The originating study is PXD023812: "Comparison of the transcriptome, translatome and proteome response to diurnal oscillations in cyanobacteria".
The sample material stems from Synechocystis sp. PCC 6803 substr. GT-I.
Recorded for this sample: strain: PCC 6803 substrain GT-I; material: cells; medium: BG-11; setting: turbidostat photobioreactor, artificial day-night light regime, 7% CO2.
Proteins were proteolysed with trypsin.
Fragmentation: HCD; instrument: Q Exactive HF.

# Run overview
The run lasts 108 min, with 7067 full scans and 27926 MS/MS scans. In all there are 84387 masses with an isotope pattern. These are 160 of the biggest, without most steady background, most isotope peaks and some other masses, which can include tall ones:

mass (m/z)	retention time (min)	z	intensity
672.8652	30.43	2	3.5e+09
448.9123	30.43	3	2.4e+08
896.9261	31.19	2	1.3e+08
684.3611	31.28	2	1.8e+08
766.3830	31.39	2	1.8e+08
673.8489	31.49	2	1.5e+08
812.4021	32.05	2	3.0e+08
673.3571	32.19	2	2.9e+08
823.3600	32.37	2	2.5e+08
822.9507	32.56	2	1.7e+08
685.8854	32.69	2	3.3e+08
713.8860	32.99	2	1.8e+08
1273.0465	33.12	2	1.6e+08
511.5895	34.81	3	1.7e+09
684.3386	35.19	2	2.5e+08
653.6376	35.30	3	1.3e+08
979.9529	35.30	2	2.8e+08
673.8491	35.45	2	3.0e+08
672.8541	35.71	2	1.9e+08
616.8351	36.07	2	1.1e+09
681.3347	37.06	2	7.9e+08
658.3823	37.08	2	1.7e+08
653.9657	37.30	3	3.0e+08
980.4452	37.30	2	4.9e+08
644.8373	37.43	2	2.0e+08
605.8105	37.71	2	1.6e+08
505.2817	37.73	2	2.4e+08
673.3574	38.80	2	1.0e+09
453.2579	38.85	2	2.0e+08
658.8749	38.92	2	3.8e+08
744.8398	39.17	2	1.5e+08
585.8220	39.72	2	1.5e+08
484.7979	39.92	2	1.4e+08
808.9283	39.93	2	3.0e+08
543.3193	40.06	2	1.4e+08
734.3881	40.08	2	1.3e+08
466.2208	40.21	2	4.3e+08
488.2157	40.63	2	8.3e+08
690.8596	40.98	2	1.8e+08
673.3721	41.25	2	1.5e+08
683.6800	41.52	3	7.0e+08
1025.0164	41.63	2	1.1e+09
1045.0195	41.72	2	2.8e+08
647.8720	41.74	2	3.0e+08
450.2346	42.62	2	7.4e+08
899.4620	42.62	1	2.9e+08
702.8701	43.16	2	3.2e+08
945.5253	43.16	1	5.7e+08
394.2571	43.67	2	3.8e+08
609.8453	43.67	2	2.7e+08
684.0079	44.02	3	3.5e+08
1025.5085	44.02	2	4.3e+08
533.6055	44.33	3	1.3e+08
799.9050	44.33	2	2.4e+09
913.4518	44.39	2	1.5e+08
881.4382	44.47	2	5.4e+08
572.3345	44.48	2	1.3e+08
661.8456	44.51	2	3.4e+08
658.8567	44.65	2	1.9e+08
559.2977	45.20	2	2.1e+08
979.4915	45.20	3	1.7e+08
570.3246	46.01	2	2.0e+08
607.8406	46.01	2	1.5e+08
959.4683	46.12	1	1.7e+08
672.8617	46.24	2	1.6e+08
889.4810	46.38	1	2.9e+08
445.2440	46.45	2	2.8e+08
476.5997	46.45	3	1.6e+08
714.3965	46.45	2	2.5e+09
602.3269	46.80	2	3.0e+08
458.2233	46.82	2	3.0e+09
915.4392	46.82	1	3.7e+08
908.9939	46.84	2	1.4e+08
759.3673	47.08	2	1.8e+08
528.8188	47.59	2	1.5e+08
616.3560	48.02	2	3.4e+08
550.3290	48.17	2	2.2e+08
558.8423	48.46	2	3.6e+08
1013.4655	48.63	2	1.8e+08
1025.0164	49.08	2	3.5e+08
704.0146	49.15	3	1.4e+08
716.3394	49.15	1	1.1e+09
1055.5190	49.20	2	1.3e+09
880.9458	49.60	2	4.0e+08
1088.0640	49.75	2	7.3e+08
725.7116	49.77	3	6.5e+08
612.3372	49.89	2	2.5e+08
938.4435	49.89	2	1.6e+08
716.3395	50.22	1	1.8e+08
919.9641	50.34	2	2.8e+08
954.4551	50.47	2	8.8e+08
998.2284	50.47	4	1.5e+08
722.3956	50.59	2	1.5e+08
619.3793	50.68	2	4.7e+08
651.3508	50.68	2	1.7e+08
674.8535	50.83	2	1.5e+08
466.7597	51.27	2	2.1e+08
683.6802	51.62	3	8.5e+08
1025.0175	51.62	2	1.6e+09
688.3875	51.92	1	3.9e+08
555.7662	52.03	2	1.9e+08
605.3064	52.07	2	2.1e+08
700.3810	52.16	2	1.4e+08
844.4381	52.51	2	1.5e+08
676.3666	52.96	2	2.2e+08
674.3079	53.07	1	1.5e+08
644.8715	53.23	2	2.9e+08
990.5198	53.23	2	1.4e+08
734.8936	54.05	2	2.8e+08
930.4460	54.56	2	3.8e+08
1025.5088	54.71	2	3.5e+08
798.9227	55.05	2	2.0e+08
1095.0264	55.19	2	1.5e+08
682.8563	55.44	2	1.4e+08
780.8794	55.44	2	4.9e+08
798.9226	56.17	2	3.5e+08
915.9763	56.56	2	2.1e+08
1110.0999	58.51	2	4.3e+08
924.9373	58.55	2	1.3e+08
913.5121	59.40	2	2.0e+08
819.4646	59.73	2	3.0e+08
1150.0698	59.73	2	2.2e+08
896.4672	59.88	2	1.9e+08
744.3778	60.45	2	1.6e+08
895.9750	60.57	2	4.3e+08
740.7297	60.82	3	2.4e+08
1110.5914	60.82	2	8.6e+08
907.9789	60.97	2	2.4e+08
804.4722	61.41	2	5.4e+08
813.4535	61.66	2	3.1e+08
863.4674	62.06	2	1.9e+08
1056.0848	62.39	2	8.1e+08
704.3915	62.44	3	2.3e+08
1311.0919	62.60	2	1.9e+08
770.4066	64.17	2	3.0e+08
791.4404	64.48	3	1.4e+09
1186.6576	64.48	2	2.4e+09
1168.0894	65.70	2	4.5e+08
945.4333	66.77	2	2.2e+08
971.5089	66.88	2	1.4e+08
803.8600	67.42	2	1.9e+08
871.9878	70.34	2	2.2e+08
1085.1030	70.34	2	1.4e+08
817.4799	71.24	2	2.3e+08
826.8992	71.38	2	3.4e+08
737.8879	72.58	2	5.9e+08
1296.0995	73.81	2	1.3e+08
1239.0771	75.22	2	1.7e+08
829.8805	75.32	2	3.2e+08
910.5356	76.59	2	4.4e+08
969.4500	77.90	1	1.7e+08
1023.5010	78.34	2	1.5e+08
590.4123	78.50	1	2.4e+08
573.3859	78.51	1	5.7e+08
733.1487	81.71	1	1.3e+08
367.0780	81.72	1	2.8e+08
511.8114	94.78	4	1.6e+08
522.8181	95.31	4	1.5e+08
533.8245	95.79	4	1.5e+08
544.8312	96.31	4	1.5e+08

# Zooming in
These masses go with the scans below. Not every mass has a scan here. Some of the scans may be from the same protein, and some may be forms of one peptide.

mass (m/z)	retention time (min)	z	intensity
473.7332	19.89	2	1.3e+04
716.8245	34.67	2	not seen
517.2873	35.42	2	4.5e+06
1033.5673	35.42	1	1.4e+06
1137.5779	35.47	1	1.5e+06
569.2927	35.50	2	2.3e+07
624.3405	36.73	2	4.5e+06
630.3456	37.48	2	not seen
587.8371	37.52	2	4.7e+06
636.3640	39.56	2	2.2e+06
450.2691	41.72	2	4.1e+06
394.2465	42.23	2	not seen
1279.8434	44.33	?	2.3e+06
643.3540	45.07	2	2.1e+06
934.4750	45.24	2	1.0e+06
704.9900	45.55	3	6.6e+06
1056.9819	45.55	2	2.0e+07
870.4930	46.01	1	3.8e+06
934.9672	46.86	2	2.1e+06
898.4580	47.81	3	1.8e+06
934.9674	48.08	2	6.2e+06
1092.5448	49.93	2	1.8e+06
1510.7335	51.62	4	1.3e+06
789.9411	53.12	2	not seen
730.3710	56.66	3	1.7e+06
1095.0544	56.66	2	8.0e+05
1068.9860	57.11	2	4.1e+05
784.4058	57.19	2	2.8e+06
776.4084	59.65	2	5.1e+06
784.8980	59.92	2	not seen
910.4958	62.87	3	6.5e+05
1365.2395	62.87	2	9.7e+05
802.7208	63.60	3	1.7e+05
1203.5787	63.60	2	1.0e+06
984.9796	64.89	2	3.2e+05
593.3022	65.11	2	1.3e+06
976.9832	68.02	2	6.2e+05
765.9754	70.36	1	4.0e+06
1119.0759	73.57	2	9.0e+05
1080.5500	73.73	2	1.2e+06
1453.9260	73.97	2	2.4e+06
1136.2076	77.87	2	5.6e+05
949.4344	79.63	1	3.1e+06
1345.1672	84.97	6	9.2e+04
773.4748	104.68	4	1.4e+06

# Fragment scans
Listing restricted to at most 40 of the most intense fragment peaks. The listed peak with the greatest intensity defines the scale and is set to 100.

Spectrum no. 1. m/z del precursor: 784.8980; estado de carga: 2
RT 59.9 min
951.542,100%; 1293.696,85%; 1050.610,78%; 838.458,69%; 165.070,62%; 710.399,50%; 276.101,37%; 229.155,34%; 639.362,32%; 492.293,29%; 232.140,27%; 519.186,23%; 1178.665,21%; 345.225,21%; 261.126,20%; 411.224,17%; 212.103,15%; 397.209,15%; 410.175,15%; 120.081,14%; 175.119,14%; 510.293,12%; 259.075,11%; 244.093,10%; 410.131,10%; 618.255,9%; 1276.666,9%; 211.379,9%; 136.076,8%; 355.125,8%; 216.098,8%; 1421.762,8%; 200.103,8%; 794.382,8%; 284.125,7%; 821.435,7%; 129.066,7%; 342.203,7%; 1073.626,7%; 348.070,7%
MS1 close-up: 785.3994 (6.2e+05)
Match: M[Oxidation]QN[Deamidated]QVLQAFFLGR - confident
From: Thylakoid protein sll1769 (sll1769, P73628)
Peak labels:
ion	m/z
imm(F)	120.081
y1	175.119
internal QA	200.103
b2-CH4SO	212.103
internal QN[Deamidated]-CO	216.098
y2	232.140
internal QN[Deamidated]	244.093
b2-NH3	259.075
b2	276.101
y3	345.225
y7-NH3^2	411.224
y4	492.293
b4	519.186
b5	618.255
y5	639.362
y6	710.399
y7-NH3	821.435
y7	838.458
y8	951.542
y9	1050.610
y10	1178.665
y11-NH3	1276.666
y11	1293.696
y12	1421.762

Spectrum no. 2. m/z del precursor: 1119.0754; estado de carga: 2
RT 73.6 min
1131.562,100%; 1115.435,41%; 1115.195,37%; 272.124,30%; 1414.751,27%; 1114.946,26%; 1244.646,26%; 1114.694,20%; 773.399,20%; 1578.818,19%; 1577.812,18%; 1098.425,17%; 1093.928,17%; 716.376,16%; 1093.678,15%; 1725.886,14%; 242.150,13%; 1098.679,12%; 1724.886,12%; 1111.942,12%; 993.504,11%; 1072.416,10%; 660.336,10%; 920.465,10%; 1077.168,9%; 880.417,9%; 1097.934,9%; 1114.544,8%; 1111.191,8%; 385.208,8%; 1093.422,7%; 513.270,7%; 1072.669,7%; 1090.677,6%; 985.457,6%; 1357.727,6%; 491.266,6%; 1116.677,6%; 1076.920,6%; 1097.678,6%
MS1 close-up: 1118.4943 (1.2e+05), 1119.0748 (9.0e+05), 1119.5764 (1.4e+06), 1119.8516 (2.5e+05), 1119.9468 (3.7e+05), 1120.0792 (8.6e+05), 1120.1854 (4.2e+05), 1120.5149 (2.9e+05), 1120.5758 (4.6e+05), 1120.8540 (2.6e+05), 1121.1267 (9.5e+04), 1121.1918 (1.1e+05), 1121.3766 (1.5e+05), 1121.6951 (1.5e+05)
Match: DGVLQFYGLLPNFGPGAMNVK - confident
From: NAD(P)H-quinone oxidoreductase chain 5 (ndhF, Q55429)
Peak labels:
ion	m/z
internal LQ	242.150
b3	272.124
b4	385.208
y4	491.266
b5	513.270
b6	660.336
y7	716.376
y8	773.399
b8	880.417
y9	920.465
b9	993.504
y11-NH3	1114.544
y11	1131.562
y12	1244.646
y13	1357.727
y14	1414.751
y15	1577.812
y15 isotope	1578.818
y16	1724.886
y16 isotope	1725.886

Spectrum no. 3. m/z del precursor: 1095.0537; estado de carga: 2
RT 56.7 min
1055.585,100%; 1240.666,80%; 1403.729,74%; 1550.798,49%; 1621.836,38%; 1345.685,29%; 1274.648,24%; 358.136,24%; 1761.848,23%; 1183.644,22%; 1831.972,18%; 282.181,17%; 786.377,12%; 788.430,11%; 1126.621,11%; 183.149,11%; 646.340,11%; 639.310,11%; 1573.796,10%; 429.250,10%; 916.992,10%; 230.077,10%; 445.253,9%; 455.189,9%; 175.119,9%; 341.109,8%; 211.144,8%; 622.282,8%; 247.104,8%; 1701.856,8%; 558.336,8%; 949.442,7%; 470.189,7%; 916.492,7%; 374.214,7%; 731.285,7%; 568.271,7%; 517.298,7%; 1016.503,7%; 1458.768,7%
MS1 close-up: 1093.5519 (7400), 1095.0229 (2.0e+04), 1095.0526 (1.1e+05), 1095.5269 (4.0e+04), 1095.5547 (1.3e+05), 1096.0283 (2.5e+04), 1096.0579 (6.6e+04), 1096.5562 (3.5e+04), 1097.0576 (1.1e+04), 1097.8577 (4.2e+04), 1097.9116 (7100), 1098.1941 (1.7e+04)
Match: DNQPIAFYGGAPGITELAAQR - confident
From: UDP-N-acetyl-D-mannosaminuronic acid transferase (rffM, P74183)
Peak labels:
ion	m/z
y1	175.119
internal PI-CO	183.149
internal PI	211.144
b2	230.077
internal PIA	282.181
b3-NH3	341.109
b3	358.136
y3	374.214
internal PIAF	429.250
y4	445.253
b4	455.189
y5	558.336
b5	568.271
b6-NH3	622.282
b6	639.310
b7	786.377
y7	788.430
y18^2	916.492
y18^2 isotope	916.992
b8	949.442
y10	1055.585
y11	1126.621
y12	1183.644
y13	1240.666
y14	1403.729
y15	1550.798
y16	1621.836
y18	1831.972
Probable co-eluting peptide: EATDAGADIAGSEELIEEIQK (2+), giving y4 517.298, y5 646.340, b8 731.285, y11 1274.648, y12 1345.685, y13 1458.768, y14 1573.796, y16 1701.856

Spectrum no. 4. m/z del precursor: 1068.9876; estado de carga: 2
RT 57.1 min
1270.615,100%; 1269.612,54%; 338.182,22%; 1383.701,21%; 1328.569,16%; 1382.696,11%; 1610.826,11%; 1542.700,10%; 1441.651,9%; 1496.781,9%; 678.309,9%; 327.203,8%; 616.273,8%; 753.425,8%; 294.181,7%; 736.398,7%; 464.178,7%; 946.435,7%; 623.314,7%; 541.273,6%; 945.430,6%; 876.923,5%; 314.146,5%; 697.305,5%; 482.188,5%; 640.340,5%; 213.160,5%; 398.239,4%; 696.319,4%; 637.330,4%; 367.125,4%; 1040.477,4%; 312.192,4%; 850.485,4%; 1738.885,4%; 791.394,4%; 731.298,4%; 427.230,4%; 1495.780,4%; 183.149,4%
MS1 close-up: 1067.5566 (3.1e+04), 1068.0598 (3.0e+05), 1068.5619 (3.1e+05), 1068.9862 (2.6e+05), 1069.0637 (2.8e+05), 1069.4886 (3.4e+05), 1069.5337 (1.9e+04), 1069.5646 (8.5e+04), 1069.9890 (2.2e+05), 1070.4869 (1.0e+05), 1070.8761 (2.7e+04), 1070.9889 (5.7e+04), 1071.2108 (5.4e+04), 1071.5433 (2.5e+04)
Match: [Gln->pyro-Glu]-QGESPLTLC[Carbamidomethyl]QTEIEEYEK - probable
From: CDP-glucose-4,6-dehydratase (rfbG, P72886)
Peak labels:
ion	m/z
b4-H2O	367.125
b5-H2O	464.178
b5	482.188
b7-H2O	678.309
b7	696.319
y5	697.305
b8-H2O	791.394
y14^2	876.923
y8	1040.477
y10	1328.569
y11	1441.651
y12	1542.700
Probable co-eluting peptide: IVNAQNLLPQVTIDYDYR (2+), giving b2 213.160, b3 327.203, y2 338.182, b4 398.239, y4 616.273, b6 640.340, y5 731.298, b7 753.425, y7 945.430, y10 1269.612, y11 1382.696, y12 1495.780

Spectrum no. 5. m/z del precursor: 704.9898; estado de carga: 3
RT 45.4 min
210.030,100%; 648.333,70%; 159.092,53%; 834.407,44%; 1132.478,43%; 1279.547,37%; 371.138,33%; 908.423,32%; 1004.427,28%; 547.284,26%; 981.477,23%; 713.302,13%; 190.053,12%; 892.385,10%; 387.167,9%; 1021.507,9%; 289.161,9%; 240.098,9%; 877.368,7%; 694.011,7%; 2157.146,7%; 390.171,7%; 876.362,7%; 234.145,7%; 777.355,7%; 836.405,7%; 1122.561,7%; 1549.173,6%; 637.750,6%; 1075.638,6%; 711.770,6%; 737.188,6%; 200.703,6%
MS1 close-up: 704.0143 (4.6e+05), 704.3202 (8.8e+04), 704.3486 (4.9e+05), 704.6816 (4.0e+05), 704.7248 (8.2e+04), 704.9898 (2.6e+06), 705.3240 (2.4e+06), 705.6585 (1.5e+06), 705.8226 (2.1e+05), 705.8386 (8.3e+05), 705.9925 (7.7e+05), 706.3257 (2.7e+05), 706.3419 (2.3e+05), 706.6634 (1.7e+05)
Match: [Gln->pyro-Glu]-QVC[Carbamidomethyl]ADRYQQFWTAGNASK - confident
From: Fructose-bisphosphate aldolase class 2 (fbaA, Q55664)
Peak labels:
ion	m/z
imm(W)	159.092
y2	234.145
b3	371.138
y6	547.284
y7	648.333
b6	713.302
y8	834.407
y14^2	836.405
b7	876.362
b7 isotope	877.368
y9	981.477
b8	1004.427
b9	1132.478
b10	1279.547

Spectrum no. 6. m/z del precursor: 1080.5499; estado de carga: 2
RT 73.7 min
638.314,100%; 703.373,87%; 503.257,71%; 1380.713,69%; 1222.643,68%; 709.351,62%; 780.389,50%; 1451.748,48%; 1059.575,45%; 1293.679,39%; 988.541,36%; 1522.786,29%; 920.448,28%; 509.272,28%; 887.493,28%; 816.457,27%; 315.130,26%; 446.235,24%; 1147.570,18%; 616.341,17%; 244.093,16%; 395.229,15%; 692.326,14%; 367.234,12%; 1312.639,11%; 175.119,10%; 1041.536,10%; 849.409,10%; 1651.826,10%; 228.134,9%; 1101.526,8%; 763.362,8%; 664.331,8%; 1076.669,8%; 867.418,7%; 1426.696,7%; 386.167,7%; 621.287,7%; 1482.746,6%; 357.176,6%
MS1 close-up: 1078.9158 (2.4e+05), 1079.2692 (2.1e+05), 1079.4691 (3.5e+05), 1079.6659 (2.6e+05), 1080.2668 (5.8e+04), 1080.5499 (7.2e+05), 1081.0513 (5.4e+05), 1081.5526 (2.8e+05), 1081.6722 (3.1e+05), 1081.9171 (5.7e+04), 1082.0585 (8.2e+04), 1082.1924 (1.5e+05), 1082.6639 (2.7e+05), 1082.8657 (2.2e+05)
Match: [Gln->pyro-Glu]-QGLLNEAASAYATAISLGPSSR - confident
From: Slr2048 protein (slr2048, P73091)
Peak labels:
ion	m/z
y1	175.119
internal LN	228.134
internal NE	244.093
internal NEA	315.130
internal LNE	357.176
a4	367.234
internal NEAA	386.167
b4	395.229
y4	446.235
y5	503.257
b5	509.272
y6	616.341
b6-NH3	621.287
b6	638.314
b7-NH3	692.326
y7	703.373
b7	709.351
b8-NH3	763.362
b8	780.389
y8	816.457
b9-H2O	849.409
b9	867.418
y9	887.493
b10-H2O	920.448
y10	988.541
y11	1059.575
b11	1101.526
y12	1222.643
y13	1293.679
y14	1380.713
y15	1451.748
y16	1522.786
y17	1651.826

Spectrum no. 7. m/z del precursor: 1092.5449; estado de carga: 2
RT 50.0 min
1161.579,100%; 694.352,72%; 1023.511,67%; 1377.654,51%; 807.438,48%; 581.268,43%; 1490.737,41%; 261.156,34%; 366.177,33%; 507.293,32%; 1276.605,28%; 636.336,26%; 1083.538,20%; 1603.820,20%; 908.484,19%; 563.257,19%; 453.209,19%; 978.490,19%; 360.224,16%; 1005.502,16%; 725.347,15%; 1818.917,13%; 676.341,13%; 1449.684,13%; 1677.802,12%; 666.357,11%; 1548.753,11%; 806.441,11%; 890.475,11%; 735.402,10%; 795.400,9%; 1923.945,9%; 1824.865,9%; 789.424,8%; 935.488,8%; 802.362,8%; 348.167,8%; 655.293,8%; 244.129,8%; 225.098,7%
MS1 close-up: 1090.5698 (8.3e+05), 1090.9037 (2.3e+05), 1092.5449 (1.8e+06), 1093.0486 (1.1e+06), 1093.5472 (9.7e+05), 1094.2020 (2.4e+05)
Match: LDHSQLLTDPEEAVEFVNK - confident
From: Fructose-bisphosphate aldolase class 2 (fbaA, Q55664)
Peak labels:
ion	m/z
internal HS	225.098
y2-NH3	244.129
y2	261.156
b3-H2O	348.167
y3	360.224
b3	366.177
b4	453.209
y4	507.293
b5-H2O	563.257
b5	581.268
y5	636.336
internal PEEAVE	655.293
a6	666.357
b6-H2O	676.341
b6	694.352
b13^2	725.347
y6	735.402
b7-H2O	789.424
y7	806.441
b7	807.438
b8-H2O	890.475
b8	908.484
y8	935.488
y17^2	978.490
b9-H2O	1005.502
b9	1023.511
precursor-H2O^2	1083.538
y10	1161.579
y11	1276.605
y12	1377.654
b13	1449.684
y13	1490.737
b14	1548.753
y14	1603.820
b15	1677.802
y16	1818.917
b16	1824.865
b17	1923.945

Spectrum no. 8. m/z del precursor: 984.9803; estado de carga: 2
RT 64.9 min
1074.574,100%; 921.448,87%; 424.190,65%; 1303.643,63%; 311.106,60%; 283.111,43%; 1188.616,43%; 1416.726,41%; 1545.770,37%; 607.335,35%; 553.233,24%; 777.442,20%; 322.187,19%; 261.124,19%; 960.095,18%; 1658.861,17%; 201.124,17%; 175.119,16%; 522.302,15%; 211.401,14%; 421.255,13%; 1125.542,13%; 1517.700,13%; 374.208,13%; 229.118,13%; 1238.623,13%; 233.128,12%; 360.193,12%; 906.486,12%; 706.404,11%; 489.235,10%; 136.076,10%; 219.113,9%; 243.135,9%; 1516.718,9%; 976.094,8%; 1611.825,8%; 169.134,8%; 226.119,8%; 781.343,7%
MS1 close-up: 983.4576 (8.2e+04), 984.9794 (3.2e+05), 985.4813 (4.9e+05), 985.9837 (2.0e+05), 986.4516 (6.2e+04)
Match: M[Oxidation]YLELDNPAEAVWVFR - confident
From: Slr2048 protein (slr2048, P73091)
Peak labels:
ion	m/z
imm(Y)	136.076
y1	175.119
internal LD-CO	201.124
internal LD	229.118
internal LE	243.135
a2	283.111
b2	311.106
y2	322.187
b3-CH4SO	360.193
y3	421.255
b3	424.190
b4-CH4SO	489.235
b4	553.233
y4	607.335
y5	706.404
y6	777.442
b6	781.343
y7	906.486
y9	1074.574
y10	1188.616
y11	1303.643
y12	1416.726
y13	1545.770
y14	1658.861

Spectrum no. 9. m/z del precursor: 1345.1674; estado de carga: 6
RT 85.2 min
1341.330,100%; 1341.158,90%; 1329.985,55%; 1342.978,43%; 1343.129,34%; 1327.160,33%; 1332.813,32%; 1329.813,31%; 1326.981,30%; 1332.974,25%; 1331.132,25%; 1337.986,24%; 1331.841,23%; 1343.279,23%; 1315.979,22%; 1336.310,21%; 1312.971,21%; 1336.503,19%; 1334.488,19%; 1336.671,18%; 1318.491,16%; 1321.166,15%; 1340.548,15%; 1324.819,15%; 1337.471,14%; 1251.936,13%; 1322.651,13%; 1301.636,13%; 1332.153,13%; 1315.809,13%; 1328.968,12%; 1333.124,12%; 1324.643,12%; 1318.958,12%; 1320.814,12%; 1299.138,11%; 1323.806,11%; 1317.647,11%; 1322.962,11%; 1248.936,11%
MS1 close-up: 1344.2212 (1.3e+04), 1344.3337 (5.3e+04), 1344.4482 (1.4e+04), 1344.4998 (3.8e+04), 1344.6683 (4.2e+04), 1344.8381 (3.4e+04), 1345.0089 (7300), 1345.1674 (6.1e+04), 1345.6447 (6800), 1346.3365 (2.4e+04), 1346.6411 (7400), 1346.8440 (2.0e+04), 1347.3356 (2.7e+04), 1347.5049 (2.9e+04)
Match: not identified

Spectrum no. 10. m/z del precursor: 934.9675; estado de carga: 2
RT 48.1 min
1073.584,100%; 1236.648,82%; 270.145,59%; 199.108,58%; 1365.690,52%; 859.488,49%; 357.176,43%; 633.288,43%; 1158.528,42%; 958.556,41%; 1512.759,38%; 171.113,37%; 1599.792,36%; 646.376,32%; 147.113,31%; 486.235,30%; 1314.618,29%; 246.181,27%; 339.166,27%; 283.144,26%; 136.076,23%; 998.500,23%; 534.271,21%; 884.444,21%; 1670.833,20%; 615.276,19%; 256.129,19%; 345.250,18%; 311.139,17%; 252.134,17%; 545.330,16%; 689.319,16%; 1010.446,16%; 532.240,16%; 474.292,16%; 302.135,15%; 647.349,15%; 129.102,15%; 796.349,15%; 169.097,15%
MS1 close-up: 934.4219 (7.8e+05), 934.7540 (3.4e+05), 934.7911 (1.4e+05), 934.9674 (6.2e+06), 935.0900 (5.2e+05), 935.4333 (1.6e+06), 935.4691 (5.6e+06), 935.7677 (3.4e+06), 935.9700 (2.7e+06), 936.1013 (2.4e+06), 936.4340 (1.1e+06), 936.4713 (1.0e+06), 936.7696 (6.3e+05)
Match: TPASFEYN[Deamidated]VNVTAEVVK - confident
From: Fructose-bisphosphate aldolase class 2 (fbaA, Q55664)
Peak labels:
ion	m/z
y1-H2O	129.102
imm(Y)	136.076
y1	147.113
internal PA	169.097
a2	171.113
b2	199.108
y2	246.181
b3-H2O	252.134
internal PAS	256.129
b3	270.145
internal TAE	302.135
b4-H2O	339.166
y3	345.250
b4	357.176
y4	474.292
b5-H2O	486.235
internal PASFE	532.240
y5	545.330
b6-H2O	615.276
b6	633.288
y6	646.376
b7	796.349
y8	859.488
y16^2	884.444
y9	958.556
b9	1010.446
y10	1073.584
y11	1236.648
y12	1365.690
y13	1512.759
y14	1599.792
y15	1670.833

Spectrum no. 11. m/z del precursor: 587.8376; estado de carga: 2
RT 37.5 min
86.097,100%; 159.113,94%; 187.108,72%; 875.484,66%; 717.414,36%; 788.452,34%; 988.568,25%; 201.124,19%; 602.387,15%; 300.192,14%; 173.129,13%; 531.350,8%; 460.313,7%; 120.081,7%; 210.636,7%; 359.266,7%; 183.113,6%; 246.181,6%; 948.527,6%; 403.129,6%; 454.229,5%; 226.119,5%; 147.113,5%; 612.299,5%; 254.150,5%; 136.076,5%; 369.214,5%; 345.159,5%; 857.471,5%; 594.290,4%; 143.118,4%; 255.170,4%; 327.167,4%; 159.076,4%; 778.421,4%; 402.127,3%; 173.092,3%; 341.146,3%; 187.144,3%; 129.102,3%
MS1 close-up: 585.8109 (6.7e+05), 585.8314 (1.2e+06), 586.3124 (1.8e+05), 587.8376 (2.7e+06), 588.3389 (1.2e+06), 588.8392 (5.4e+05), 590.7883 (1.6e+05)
Match: no confident match

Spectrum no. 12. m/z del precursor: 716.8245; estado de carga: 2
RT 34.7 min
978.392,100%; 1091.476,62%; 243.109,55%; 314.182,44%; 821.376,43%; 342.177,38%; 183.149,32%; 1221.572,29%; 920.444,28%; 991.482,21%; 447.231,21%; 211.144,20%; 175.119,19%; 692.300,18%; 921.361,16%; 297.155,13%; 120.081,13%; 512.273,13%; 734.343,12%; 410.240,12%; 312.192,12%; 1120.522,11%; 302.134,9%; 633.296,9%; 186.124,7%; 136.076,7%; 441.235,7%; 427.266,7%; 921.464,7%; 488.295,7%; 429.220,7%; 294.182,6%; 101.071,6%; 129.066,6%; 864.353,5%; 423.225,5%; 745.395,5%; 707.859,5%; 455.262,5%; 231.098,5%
Match: AGNVIGGGDWSEDR - confident
From: CDP-glucose-4,6-dehydratase (rfbG, P72886)
Peak labels:
ion	m/z
a2	101.071
b2	129.066
y1	175.119
b3	243.109
a4	314.182
b4	342.177
a5	427.266
b5	455.262
y5	692.300
y7	864.353
y9	978.392
y10	1091.476

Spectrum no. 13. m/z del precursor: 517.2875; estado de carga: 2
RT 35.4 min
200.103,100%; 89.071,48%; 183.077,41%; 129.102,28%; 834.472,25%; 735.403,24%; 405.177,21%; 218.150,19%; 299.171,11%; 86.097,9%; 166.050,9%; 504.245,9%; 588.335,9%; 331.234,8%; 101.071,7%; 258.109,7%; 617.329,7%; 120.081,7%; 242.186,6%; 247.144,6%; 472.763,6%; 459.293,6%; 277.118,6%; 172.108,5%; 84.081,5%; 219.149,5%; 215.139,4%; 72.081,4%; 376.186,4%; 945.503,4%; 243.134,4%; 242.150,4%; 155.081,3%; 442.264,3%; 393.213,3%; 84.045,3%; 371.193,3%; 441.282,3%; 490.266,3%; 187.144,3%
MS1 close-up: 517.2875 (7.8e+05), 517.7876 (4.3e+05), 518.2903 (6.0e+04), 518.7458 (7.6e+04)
Match: AQVFEQLKA - confident
From: Small ribosomal subunit protein bS16 (rpsP, P74410)
Peak labels:
ion	m/z
imm(V)	72.081
imm(E-H2O)	84.045
imm(K-NH3)	84.081
imm(L/I)	86.097
imm(Q)	101.071
imm(F)	120.081
a2	172.108
b2-NH3	183.077
b2	200.103
y2	218.150
internal VF-CO	219.149
internal QL	242.150
internal LK	242.186
internal VF	247.144
internal EQ	258.109
internal FE	277.118
b3	299.171
y3	331.234
internal EQL	371.193
internal VFE	376.186
internal FEQ	405.177
y4-H2O	441.282
y4-NH3	442.264
y4	459.293
b8^2	472.763
internal QVFE	504.245
y5	588.335
y6	735.403
y7	834.472
y8-NH3	945.503

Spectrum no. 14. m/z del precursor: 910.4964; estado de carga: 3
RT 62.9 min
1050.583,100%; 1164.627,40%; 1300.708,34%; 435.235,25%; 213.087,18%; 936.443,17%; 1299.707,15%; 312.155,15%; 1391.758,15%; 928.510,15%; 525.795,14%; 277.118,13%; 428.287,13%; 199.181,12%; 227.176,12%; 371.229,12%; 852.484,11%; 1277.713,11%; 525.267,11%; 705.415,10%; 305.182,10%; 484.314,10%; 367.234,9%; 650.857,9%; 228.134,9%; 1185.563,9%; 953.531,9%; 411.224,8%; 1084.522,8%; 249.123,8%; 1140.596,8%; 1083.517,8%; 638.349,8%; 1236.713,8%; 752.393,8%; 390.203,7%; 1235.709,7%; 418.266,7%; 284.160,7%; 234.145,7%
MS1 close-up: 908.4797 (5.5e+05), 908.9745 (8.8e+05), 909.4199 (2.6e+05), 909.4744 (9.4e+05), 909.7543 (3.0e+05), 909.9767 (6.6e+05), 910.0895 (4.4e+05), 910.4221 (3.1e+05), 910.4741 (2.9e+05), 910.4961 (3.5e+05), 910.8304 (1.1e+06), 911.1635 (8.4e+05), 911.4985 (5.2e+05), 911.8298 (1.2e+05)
Match: ILSAVSANTAPDVVNLNPTFSSLLASK - confident
From: SrrA (srrA, P73325)
Peak labels:
ion	m/z
a2	199.181
internal PD	213.087
b2	227.176
internal NL	228.134
y2	234.145
internal TF	249.123
y3	305.182
internal PDV	312.155
b4-H2O	367.234
internal LSAV	371.229
internal PDVV	411.224
y4	418.266
b5	484.314
internal PDVVN	525.267
y10^2	525.795
internal PDVVNL	638.349
y7	705.415
y8	852.484
b10	928.510
y9	953.531
y10	1050.583
b12	1140.596
y11	1164.627
y12	1277.713
y13	1391.758

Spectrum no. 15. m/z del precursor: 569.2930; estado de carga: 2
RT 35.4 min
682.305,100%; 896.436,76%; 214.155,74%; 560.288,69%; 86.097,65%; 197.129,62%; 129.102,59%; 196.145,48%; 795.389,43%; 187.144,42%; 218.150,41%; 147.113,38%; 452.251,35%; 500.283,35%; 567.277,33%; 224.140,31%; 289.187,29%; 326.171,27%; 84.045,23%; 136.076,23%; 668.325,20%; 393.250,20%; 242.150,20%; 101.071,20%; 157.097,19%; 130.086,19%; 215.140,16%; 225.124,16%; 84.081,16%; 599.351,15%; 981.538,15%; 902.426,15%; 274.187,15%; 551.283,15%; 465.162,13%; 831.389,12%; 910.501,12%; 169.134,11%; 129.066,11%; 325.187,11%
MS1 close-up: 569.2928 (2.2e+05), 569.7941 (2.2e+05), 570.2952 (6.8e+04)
Match: QLTLDDYAAK - confident
From: Fructose-bisphosphate aldolase class 2 (fbaA, Q55664)
Peak labels:
ion	m/z
imm(Q-NH3)	84.045
imm(K-NH3)	84.081
imm(L/I)	86.097
a1	101.071
y1-H2O	129.102
y1-NH3	130.086
imm(Y)	136.076
y1	147.113
internal LT-CO	187.144
internal LT-H2O	197.129
a2	214.155
internal LT	215.140
y2	218.150
b2-H2O	224.140
b2-NH3	225.124
b2	242.150
y3	289.187
b3-H2O	325.187
b3-NH3	326.171
y4	452.251
internal DDYA	465.162
precursor-H2O^2	560.288
y5	567.277
b6-H2O	668.325
y6	682.305
y7	795.389
b7-H2O	831.389
y8	896.436
b8-H2O	902.426

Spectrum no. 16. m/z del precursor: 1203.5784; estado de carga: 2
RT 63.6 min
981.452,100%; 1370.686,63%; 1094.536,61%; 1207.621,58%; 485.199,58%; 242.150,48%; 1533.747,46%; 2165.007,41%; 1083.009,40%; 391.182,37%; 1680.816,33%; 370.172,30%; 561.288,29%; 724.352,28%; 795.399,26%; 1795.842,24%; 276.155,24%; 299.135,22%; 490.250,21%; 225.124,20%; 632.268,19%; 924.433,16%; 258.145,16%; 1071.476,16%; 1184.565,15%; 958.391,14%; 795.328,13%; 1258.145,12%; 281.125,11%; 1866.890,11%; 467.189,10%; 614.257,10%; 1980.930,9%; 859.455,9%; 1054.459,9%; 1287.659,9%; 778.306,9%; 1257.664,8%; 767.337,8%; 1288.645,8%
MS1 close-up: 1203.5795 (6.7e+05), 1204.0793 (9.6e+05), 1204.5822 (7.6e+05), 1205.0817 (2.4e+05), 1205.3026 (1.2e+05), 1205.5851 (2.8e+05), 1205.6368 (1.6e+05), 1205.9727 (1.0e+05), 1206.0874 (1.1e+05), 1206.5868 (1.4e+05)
Match: LQPSNADFYYLLGEAYAVDEK - confident
From: Slr2048 protein (slr2048, P73091)
Peak labels:
ion	m/z
b2-NH3	225.124
b2	242.150
y2-H2O	258.145
y2	276.155
internal PSN-H2O	281.125
internal PSN	299.135
internal PSNA	370.172
y3	391.182
internal PSNAD	485.199
y4	490.250
y5	561.288
internal PSNADF	632.268
y6	724.352
y8	924.433
y9	981.452
y19^2	1083.009
y10	1094.536
y11	1207.621
y12	1370.686
y13	1533.747
y14	1680.816
y15	1795.842
y16	1866.890
y17	1980.930
y19	2165.007

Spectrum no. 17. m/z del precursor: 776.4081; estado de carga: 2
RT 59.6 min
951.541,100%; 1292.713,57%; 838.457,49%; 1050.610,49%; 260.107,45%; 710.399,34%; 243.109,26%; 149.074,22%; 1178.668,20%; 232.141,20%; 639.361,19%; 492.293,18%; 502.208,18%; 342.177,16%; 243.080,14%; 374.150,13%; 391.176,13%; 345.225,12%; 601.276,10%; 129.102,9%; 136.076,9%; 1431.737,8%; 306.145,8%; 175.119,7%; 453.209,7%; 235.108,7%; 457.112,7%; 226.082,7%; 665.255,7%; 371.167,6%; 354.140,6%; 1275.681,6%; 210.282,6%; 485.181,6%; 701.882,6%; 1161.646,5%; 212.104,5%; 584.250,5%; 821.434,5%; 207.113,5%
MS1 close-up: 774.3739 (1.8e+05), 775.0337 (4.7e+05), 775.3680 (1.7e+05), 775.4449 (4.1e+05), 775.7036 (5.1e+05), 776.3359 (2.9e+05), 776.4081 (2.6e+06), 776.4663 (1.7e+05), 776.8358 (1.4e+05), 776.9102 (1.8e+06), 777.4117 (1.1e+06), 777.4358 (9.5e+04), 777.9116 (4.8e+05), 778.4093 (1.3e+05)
Against scan 1, this peptide measures about 16.98 Da lighter. The peaks in common include scan 1's y3, y4, y5, y6, y7, y8, y9 and y10. Shifted by that mass: that scan's b4 to 502.208, b5 to 601.276.
Match: MQNQVLQAFFLGR - confident
From: Thylakoid protein sll1769 (sll1769, P73628)
Peak labels:
ion	m/z
y1	175.119
y2	232.141
b2-NH3	243.080
internal QN	243.109
b2	260.107
internal NQV	342.177
y3	345.225
internal QNQ	371.167
b3	374.150
b4-NH3	485.181
y4	492.293
b4	502.208
b5-NH3	584.250
b5	601.276
y5	639.361
y6	710.399
y7-NH3	821.434
y7	838.457
y8	951.541
y9	1050.610
y10-NH3	1161.646
y10	1178.668
y11-NH3	1275.681
y11	1292.713

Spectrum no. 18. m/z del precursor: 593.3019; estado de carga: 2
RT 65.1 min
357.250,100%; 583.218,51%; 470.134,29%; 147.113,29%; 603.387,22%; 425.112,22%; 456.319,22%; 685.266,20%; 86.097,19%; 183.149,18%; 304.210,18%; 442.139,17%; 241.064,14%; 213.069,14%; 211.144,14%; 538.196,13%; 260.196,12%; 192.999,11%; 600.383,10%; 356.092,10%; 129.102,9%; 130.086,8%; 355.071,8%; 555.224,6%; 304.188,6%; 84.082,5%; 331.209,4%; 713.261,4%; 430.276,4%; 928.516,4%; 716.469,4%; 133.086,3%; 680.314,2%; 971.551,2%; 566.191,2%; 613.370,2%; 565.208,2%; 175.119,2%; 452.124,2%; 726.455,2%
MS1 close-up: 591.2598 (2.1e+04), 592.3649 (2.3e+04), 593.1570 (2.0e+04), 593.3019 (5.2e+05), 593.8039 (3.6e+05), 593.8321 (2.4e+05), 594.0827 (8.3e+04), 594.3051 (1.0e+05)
Match: C[Pyro-carbamidomethyl]PDNLFVPLK - likely
From: Ribonuclease J (rnj, P54123), if the peptide is right
Peak labels:
ion	m/z
imm(K-NH3)	84.082
imm(L/I)	86.097
y1-H2O	129.102
y1-NH3	130.086
y1	147.113
internal PL-CO	183.149
internal PL	211.144
a2	213.069
b2	241.064
y2	260.196
b3	356.092
y3	357.250
a4	442.139
b4-H2O	452.124
y4	456.319
b4	470.134
a5	555.224
b5-H2O	565.208
b5-NH3	566.191
b5	583.218
y5	603.387
b6-NH3	713.261
y6	716.469
y8-NH3	928.516

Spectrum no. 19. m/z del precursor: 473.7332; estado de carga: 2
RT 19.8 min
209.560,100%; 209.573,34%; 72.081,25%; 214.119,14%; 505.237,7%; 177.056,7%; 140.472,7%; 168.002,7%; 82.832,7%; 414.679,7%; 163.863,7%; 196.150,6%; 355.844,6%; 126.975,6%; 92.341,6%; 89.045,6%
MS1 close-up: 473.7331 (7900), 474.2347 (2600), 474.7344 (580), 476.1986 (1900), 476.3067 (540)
Match: VNIDTDNR - probable
From: Fructose-bisphosphate aldolase class 2 (fbaA, Q55664)
Peak labels:
ion	m/z
imm(V)	72.081
b2	214.119
y4	505.237

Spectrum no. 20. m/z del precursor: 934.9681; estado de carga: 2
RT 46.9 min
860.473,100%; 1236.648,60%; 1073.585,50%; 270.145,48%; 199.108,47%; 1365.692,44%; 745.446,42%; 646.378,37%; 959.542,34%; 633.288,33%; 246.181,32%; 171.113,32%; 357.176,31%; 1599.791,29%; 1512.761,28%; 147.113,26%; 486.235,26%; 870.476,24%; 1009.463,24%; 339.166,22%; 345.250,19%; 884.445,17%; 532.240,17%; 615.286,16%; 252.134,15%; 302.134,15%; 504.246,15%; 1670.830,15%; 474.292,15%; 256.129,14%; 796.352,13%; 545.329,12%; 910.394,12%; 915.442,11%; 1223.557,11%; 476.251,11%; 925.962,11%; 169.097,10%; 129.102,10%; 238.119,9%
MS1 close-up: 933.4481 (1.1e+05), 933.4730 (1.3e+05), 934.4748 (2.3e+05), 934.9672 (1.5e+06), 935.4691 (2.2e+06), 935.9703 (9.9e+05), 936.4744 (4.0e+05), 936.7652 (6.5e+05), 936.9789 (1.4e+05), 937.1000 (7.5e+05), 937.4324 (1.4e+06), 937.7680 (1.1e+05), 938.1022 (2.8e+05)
Same precursor as scan 10. A modification may sit on another residue here, which would move the fragments between the two sites. Shared peaks include scan 10's y6, y10, y11, y12, y13, y14, y15 and y16^2.
Match: TPASFEYNVN[Deamidated]VTAEVVK - confident
From: Fructose-bisphosphate aldolase class 2 (fbaA, Q55664)
Peak labels:
ion	m/z
y1-H2O	129.102
y1	147.113
internal PA	169.097
a2	171.113
b2	199.108
internal PAS-H2O	238.119
y2	246.181
b3-H2O	252.134
internal PAS	256.129
b3	270.145
internal TAE	302.134
b4-H2O	339.166
y3	345.250
b4	357.176
y4	474.292
a5	476.251
b5-H2O	486.235
b5	504.246
internal PASFE	532.240
y5	545.329
b6	633.288
y6	646.378
y7	745.446
b7	796.352
y8	860.473
y16^2	884.445
b8	910.394
precursor-H2O^2	925.962
y9	959.542
b9	1009.463
y10	1073.585
b11	1223.557
y11	1236.648
y12	1365.692
y13	1512.761
y14	1599.791
y15	1670.830

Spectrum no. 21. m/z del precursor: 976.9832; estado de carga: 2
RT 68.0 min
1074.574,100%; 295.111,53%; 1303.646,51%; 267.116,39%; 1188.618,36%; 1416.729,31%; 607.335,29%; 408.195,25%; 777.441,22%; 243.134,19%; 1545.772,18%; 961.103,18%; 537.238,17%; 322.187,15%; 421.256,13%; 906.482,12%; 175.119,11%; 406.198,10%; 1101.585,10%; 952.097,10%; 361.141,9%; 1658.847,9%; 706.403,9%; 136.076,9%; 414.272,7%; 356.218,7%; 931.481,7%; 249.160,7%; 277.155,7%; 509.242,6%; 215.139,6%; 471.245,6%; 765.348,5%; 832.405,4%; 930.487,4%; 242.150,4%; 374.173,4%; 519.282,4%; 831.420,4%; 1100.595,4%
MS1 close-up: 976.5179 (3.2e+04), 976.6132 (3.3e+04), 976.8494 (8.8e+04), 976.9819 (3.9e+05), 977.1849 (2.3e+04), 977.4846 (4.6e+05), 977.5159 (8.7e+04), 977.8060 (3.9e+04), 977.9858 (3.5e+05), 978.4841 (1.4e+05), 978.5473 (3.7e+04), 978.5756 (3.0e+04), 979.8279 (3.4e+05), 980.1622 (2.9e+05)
Against scan 8, the neutral mass is about 15.99 Da lighter. Recurring here: that scan's y6, y7, y9, y10, y11, y12, y13 and y14. Moved by the same mass: scan 8's b2 to 295.111, b3 to 408.195, b4 to 537.238, b6 to 765.348.
Match: MYLELDNPAEAVWVFR - confident
From: Slr2048 protein (slr2048, P73091)
Peak labels:
ion	m/z
imm(Y)	136.076
y1	175.119
internal LE-CO	215.139
internal LE	243.134
internal YL-CO	249.160
a2	267.116
internal YL	277.155
b2	295.111
y2	322.187
internal LEL	356.218
internal YLE	406.198
b3	408.195
y3	421.256
internal LELD	471.245
a4	509.242
internal YLEL	519.282
b4	537.238
y4	607.335
y5	706.403
b6	765.348
y6	777.441
y7	906.482
y9	1074.574
y10	1188.618
y11	1303.646
y12	1416.729
y13	1545.772
y14	1658.847

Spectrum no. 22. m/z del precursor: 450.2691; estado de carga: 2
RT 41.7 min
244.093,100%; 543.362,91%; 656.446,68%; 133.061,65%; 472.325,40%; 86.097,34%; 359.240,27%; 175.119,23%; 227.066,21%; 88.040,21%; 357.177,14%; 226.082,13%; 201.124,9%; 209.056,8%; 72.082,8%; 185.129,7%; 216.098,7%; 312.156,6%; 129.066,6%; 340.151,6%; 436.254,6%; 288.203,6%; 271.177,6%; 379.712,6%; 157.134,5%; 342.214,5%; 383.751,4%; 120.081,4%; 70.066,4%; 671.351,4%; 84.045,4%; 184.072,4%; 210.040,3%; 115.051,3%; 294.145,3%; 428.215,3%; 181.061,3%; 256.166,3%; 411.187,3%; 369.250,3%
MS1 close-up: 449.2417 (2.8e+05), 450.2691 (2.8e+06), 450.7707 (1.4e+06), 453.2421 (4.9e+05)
Match: DQLAIALR - confident
From: Chaperone protein dnaK1 (dnaK1, Q55154)
Peak labels:
ion	m/z
imm(Q-NH3)	84.045
imm(L/I)	86.097
a1	88.040
internal LA-CO	157.134
y1	175.119
internal LA	185.129
a2	216.098
b2-H2O	226.082
b2-NH3	227.066
b2	244.093
internal AIA	256.166
y2-NH3	271.177
y2	288.203
b3-NH3	340.151
y3-NH3	342.214
b3	357.177
y3	359.240
internal LAIA	369.250
b4-NH3	411.187
b4	428.215
y4	472.325
y5	543.362
y6	656.446

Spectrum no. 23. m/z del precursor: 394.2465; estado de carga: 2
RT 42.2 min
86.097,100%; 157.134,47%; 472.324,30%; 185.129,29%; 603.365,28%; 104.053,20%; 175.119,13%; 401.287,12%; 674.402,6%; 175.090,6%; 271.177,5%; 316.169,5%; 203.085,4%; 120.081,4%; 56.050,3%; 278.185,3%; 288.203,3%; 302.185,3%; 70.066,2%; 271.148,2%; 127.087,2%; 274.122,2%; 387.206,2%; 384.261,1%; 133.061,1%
Match: LAMALLR - confident
From: Ribonuclease J (rnj, P54123)
Peak labels:
ion	m/z
imm(L/I)	86.097
imm(M)	104.053
a2	157.134
internal AM-CO	175.090
y1	175.119
b2	185.129
internal AM	203.085
y2-NH3	271.177
internal AMA	274.122
y2	288.203
y5^2	302.185
b3	316.169
y3-NH3	384.261
b4	387.206
y3	401.287
y4	472.324
y5	603.365
y6	674.402

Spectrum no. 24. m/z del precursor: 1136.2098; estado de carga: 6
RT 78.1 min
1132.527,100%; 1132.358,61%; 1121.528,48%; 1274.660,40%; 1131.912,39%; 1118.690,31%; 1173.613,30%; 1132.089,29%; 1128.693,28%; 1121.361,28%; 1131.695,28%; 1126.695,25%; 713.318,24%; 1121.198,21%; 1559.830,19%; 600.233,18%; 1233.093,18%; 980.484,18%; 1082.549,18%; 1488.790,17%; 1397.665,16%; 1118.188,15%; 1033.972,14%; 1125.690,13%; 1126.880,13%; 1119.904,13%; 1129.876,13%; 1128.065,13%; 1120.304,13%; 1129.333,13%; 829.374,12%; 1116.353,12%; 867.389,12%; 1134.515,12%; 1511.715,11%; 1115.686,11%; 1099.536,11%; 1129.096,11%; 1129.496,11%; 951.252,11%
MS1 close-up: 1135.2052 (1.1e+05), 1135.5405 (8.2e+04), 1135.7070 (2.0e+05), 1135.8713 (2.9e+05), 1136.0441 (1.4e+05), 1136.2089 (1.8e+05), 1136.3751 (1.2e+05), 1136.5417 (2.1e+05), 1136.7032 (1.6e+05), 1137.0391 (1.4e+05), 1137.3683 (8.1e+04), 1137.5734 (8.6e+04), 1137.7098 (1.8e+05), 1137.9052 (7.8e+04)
Match: no reliable match

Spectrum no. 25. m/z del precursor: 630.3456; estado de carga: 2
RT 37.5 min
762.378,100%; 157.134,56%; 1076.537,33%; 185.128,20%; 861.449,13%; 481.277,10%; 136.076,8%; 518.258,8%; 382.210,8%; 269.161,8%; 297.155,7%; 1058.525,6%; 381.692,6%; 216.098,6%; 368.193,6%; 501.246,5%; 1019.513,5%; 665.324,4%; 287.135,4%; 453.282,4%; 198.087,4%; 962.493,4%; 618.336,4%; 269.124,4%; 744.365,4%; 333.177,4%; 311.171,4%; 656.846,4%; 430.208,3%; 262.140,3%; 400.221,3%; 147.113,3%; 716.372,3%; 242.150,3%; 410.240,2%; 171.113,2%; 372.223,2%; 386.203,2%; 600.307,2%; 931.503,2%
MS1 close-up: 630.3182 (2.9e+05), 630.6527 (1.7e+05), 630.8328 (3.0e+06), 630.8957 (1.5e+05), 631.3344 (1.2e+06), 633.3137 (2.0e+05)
Match: LGGTTAVDLAVDK - probable
From: Group 1 truncated hemoglobin GlbN (glbN, P73925)
Peak labels:
ion	m/z
y1	147.113
b2	171.113
y2	262.140
b4-H2O	311.171
y9	931.503

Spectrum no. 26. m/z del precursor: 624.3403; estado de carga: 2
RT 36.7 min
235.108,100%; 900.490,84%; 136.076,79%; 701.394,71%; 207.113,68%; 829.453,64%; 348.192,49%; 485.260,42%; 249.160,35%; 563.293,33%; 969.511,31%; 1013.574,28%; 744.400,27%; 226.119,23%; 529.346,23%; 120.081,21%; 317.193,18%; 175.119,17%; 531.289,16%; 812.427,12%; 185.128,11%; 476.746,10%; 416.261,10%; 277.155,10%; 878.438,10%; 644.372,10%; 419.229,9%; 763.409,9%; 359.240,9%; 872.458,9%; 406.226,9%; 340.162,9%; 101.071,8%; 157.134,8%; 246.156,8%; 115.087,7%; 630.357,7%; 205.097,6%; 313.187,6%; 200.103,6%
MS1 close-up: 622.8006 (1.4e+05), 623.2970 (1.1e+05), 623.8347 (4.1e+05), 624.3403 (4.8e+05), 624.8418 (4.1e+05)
Match: AYLAQGDLVAAR - confident
From: Slr2048 protein (slr2048, P73091)
Peak labels:
ion	m/z
imm(Q)	101.071
imm(Y)	136.076
internal LA-CO	157.134
y1	175.119
internal LA	185.128
internal AQ	200.103
a2	207.113
b2	235.108
y2	246.156
internal YL-CO	249.160
internal YL	277.155
internal LAQ	313.187
y3	317.193
b3	348.192
y8-H2O^2	406.226
y4	416.261
b4	419.229
y5	529.346
y6	644.372
y7	701.394
y8-NH3	812.427
y8	829.453
y9	900.490
y10	1013.574

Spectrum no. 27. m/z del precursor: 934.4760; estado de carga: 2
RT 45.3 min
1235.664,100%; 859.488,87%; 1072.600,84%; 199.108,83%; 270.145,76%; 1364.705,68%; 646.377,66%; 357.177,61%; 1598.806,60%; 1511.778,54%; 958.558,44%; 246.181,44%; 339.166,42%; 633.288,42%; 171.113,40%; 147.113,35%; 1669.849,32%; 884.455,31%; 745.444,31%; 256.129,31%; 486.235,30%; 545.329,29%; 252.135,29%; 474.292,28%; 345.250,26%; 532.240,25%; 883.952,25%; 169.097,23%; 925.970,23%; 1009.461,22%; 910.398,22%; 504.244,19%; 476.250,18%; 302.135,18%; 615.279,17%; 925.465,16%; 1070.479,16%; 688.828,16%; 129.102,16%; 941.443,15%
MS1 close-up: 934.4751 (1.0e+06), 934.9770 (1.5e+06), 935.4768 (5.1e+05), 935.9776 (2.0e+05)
Compared with scan 10, this peptide measures about 0.98 Da lighter. Shared peaks include that scan's y1, y2, y3, y4, y5, y6, y8 and y9. Moved by the same mass: scan 10's b9 to 1009.461, y10 to 1072.600, y11 to 1235.664, y12 to 1364.705, y13 to 1511.778.
Match: TPASFEYNVNVTAEVVK - confident
From: Fructose-bisphosphate aldolase class 2 (fbaA, Q55664)
Peak labels:
ion	m/z
y1-H2O	129.102
y1	147.113
internal PA	169.097
a2	171.113
b2	199.108
y2	246.181
b3-H2O	252.135
internal PAS	256.129
b3	270.145
internal TAE	302.135
b4-H2O	339.166
y3	345.250
b4	357.177
y4	474.292
a5	476.250
b5-H2O	486.235
b5	504.244
internal PASFE	532.240
y5	545.329
b6-H2O	615.279
b6	633.288
y6	646.377
y7	745.444
y8	859.488
y16^2	883.952
y16^2 isotope	884.455
b8	910.398
precursor-H2O^2	925.465
precursor-NH3^2	925.970
y9	958.558
b9	1009.461
y10	1072.600
y11	1235.664
y12	1364.705
y13	1511.778
y14	1598.806
y15	1669.849

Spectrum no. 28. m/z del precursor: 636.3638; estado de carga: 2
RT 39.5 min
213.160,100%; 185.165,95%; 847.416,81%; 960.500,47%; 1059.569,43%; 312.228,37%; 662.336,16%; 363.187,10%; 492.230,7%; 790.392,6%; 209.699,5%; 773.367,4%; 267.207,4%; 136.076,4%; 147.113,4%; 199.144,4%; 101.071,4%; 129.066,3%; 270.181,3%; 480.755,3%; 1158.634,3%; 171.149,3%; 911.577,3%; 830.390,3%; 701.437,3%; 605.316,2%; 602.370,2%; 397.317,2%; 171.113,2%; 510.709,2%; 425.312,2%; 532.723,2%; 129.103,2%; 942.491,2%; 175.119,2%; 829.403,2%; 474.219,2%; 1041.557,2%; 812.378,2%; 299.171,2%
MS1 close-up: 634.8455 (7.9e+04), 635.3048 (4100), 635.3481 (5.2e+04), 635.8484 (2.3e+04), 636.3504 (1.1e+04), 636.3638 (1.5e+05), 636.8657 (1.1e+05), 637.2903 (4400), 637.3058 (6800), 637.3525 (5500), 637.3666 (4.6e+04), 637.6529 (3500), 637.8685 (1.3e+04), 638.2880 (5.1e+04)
Match: LVVIGQGLESEK - confident
From: CobW protein (cobW, Q55822)
Peak labels:
ion	m/z
imm(Q)	101.071
y1-H2O	129.103
y1	147.113
internal IG	171.113
internal VV-CO	171.149
a2	185.165
internal VV	199.144
b2	213.160
internal VIG	270.181
internal IGQ	299.171
b3	312.228
y3	363.187
a4	397.317
b4	425.312
y4-H2O	474.219
y9^2	480.755
y4	492.230
y5	605.316
y6	662.336
y7-NH3	773.367
y7	790.392
y8-H2O	829.403
y8-NH3	830.390
y8	847.416
y9-H2O	942.491
y9	960.500
y10-H2O	1041.557
y10	1059.569
y11	1158.634

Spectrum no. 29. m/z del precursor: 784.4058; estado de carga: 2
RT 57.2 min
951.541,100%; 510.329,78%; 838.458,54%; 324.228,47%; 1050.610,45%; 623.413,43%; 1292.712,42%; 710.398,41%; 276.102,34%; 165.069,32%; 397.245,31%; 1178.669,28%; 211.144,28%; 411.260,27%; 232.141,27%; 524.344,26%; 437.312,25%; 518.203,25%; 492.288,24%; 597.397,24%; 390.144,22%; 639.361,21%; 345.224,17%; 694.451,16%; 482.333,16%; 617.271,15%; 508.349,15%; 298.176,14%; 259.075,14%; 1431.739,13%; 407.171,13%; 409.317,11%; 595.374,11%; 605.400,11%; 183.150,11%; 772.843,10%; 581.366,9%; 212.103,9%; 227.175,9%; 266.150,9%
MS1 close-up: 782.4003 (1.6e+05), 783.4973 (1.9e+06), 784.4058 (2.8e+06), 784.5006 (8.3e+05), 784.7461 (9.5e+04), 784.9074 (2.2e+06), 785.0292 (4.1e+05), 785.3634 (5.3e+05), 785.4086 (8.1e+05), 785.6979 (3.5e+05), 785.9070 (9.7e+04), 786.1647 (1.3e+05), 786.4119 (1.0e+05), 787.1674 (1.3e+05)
Against scan 1, this peptide measures about 0.98 Da lighter. The peaks in common include that scan's y3, y4, y5, y6, y7, y8, y9 and y10. Shifted by that mass: scan 1's b4 to 518.203, b5 to 617.271, y11 to 1292.712.
Match: M[Oxidation]QNQVLQAFFLGR - confident
From: Thylakoid protein sll1769 (sll1769, P73628)
Peak labels:
ion	m/z
b2-CH4SO	212.103
y2	232.141
b2-NH3	259.075
b2	276.102
y3	345.224
b3	390.144
y4	492.288
b4	518.203
b5	617.271
y5	639.361
y6	710.398
y7	838.458
y8	951.541
y9	1050.610
y10	1178.669
y11	1292.712

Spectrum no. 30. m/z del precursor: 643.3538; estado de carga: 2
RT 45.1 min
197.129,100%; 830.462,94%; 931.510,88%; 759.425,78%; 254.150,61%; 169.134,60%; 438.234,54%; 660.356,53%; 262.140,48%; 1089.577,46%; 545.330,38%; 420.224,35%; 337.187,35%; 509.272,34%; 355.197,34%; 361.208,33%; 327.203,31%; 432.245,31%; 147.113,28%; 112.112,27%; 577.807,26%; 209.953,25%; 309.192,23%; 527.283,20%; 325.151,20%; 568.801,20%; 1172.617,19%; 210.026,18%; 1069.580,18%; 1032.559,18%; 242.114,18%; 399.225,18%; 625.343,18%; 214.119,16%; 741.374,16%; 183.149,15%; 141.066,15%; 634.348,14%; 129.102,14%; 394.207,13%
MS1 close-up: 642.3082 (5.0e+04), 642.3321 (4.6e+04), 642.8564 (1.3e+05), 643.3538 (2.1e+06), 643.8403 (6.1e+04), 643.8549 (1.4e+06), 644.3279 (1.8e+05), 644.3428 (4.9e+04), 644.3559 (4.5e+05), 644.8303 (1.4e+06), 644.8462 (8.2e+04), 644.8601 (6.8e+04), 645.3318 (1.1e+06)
Relative to scan 25, the neutral mass is about 26.02 Da heavier. The peaks in common include that scan's y1, y2 and y9. Moved by the same mass: that scan's b2 to 197.129.
Match: [Delta:H(2)C(2)]-LGGTTAVDLAVDK - likely
From: Group 1 truncated hemoglobin GlbN (glbN, P73925), if the peptide is right
Peak labels:
ion	m/z
a1	112.112
y1-H2O	129.102
y1	147.113
a2	169.134
b2	197.129
b3	254.150
y2	262.140
a4	327.203
b4-H2O	337.187
b4	355.197
y3	361.208
internal AVDL	399.225
y4	432.245
b5-H2O	438.234
b6-H2O	509.272
b6	527.283
y5	545.330
precursor-H2O^2	634.348
y6	660.356
b8	741.374
y7	759.425
y8	830.462
y9	931.510
y10	1032.559
y11	1089.577

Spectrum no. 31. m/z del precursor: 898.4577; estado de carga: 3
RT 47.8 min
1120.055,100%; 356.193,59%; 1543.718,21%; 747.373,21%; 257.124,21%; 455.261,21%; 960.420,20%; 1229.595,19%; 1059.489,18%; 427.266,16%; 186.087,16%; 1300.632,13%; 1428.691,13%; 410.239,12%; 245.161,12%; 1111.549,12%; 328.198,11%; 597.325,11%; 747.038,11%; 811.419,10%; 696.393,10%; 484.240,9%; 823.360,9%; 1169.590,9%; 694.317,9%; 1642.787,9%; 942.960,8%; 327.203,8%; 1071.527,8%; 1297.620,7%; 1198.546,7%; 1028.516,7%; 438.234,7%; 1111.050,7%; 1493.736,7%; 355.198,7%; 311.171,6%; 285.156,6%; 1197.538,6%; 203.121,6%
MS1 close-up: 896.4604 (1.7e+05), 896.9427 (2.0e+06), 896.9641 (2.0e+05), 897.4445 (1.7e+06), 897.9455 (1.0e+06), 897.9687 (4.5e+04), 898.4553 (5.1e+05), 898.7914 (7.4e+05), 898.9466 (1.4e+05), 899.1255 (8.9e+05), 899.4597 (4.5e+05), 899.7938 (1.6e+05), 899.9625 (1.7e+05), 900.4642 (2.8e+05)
Match: VAGQVPSGIELVDQAGIVHESTMAER - confident
From: Ribonuclease J (rnj, P54123)
Peak labels:
ion	m/z
internal GQ	186.087
internal AGQ	257.124
internal GQV	285.156
a4	328.198
internal PSGI	355.198
b4	356.193
a5	427.266
b5-NH3	438.234
b5	455.261
internal PSGIE	484.240
internal PSGIEL	597.325
y6	694.317
y7	823.360
y17^2	942.960
y8	960.420
y9	1059.489
y20^2	1071.527
y21-H2O^2	1111.050
y21-NH3^2	1111.549
y21^2	1120.055
y22^2	1169.590
y11	1229.595
y12	1300.632
y13	1428.691
y14	1543.718
y15	1642.787

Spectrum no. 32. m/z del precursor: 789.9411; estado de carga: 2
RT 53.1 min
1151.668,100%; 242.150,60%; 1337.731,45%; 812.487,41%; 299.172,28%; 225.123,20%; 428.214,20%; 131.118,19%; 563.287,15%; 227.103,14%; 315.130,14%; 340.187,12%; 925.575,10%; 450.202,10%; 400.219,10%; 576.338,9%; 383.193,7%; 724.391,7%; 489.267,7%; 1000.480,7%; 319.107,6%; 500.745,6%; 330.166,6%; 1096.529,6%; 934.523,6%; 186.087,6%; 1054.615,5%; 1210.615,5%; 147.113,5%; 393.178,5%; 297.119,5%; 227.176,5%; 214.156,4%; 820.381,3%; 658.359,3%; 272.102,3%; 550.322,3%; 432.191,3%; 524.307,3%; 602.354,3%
Match: IQGEPELPLLAEAAK - confident
From: Uncharacterized ribonuclease sll1290 (sll1290, P73177)
Peak labels:
ion	m/z
y1	147.113
internal QG	186.087
a2	214.156
b2-NH3	225.123
internal EP	227.103
internal LL	227.176
b2	242.150
internal QGE-H2O	297.119
b3	299.172
internal QGE	315.130
internal PEL	340.187
y4-H2O	400.219
b4	428.214
y5	489.267
internal PLLAE	524.307
internal PELPL	550.322
y11^2	576.338
y6	602.354
y14-H2O^2	724.391
y8	812.487
y9	925.575
y10	1054.615
y11	1151.668
y13	1337.731

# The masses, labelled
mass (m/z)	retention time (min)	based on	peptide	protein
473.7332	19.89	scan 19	VNIDTDNR	fbaA
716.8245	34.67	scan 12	AGNVIGGGDWSEDR	rfbG
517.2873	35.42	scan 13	AQVFEQLKA	rpsP
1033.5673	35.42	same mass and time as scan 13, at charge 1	AQVFEQLKA	rpsP
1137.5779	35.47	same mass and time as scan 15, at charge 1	QLTLDDYAAK	fbaA
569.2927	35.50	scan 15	QLTLDDYAAK	fbaA
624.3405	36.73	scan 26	AYLAQGDLVAAR	Slr2048 protein (P73091)
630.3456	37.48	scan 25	LGGTTAVDLAVDK	glbN
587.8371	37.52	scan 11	not assigned	-
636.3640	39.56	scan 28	LVVIGQGLESEK	cobW
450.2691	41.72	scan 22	DQLAIALR	dnaK1
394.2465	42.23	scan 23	LAMALLR	rnj
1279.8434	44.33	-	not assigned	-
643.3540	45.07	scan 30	[Delta:H(2)C(2)]-LGGTTAVDLAVDK (uncertain)	glbN, if the peptide is right
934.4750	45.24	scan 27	TPASFEYNVNVTAEVVK	fbaA
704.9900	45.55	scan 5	[Gln->pyro-Glu]-QVC[Carbamidomethyl]ADRYQQFWTAGNASK	fbaA
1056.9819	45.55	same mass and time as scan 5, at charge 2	[Gln->pyro-Glu]-QVC[Carbamidomethyl]ADRYQQFWTAGNASK	fbaA
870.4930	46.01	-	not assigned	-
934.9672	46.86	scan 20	TPASFEYNVN[Deamidated]VTAEVVK	fbaA
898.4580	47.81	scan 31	VAGQVPSGIELVDQAGIVHESTMAER	rnj
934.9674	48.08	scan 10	TPASFEYN[Deamidated]VNVTAEVVK	fbaA
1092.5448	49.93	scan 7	LDHSQLLTDPEEAVEFVNK	fbaA
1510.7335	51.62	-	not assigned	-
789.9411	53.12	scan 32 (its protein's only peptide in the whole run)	IQGEPELPLLAEAAK	sll1290 (rests on one peptide)
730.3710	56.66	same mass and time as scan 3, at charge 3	DNQPIAFYGGAPGITELAAQR	rffM
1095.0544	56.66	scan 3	DNQPIAFYGGAPGITELAAQR	rffM
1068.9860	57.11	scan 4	[Gln->pyro-Glu]-QGESPLTLC[Carbamidomethyl]QTEIEEYEK	rfbG
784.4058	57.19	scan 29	M[Oxidation]QNQVLQAFFLGR	sll1769
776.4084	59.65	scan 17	MQNQVLQAFFLGR	sll1769
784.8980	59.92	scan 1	M[Oxidation]QN[Deamidated]QVLQAFFLGR	sll1769
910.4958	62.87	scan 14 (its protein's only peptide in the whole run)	ILSAVSANTAPDVVNLNPTFSSLLASK	srrA (rests on one peptide)
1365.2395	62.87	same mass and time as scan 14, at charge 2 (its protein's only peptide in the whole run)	ILSAVSANTAPDVVNLNPTFSSLLASK	srrA (rests on one peptide)
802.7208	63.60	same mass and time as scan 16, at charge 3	LQPSNADFYYLLGEAYAVDEK	Slr2048 protein (P73091)
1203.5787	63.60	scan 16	LQPSNADFYYLLGEAYAVDEK	Slr2048 protein (P73091)
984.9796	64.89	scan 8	M[Oxidation]YLELDNPAEAVWVFR	Slr2048 protein (P73091)
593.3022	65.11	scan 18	C[Pyro-carbamidomethyl]PDNLFVPLK (uncertain)	rnj, if the peptide is right
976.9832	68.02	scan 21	MYLELDNPAEAVWVFR	Slr2048 protein (P73091)
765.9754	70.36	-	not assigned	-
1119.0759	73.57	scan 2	DGVLQFYGLLPNFGPGAMNVK	ndhF
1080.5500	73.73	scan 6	[Gln->pyro-Glu]-QGLLNEAASAYATAISLGPSSR	Slr2048 protein (P73091)
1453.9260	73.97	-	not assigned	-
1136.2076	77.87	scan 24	not assigned	-
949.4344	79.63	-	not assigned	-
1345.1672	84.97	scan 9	not assigned	-
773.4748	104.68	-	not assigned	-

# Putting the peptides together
- Scans 4 and 12: 2 peptides of CDP-glucose-4,6-dehydratase (rfbG, P72886). These scans cover residues 189-202 and 333-350 of its 360 residues.
- Scans 5, 7, 10, 15, 19, 20 and 27: 5 peptides of Fructose-bisphosphate aldolase class 2 (fbaA, Q55664). These scans cover residues 114-130, 166-184, 274-281, 314-331 and 334-343 of its 359 residues.
- Scans 6, 8, 16, 21 and 26: 4 peptides of Slr2048 protein (slr2048, P73091). These scans cover residues 155-176, 256-267, 324-339 and 344-364 of its 398 residues.
- Scans 23 and 31: 2 peptides of Ribonuclease J (rnj, P54123). These scans cover residues 101-107 and 435-460 of its 640 residues. Scan 18 may belong here too.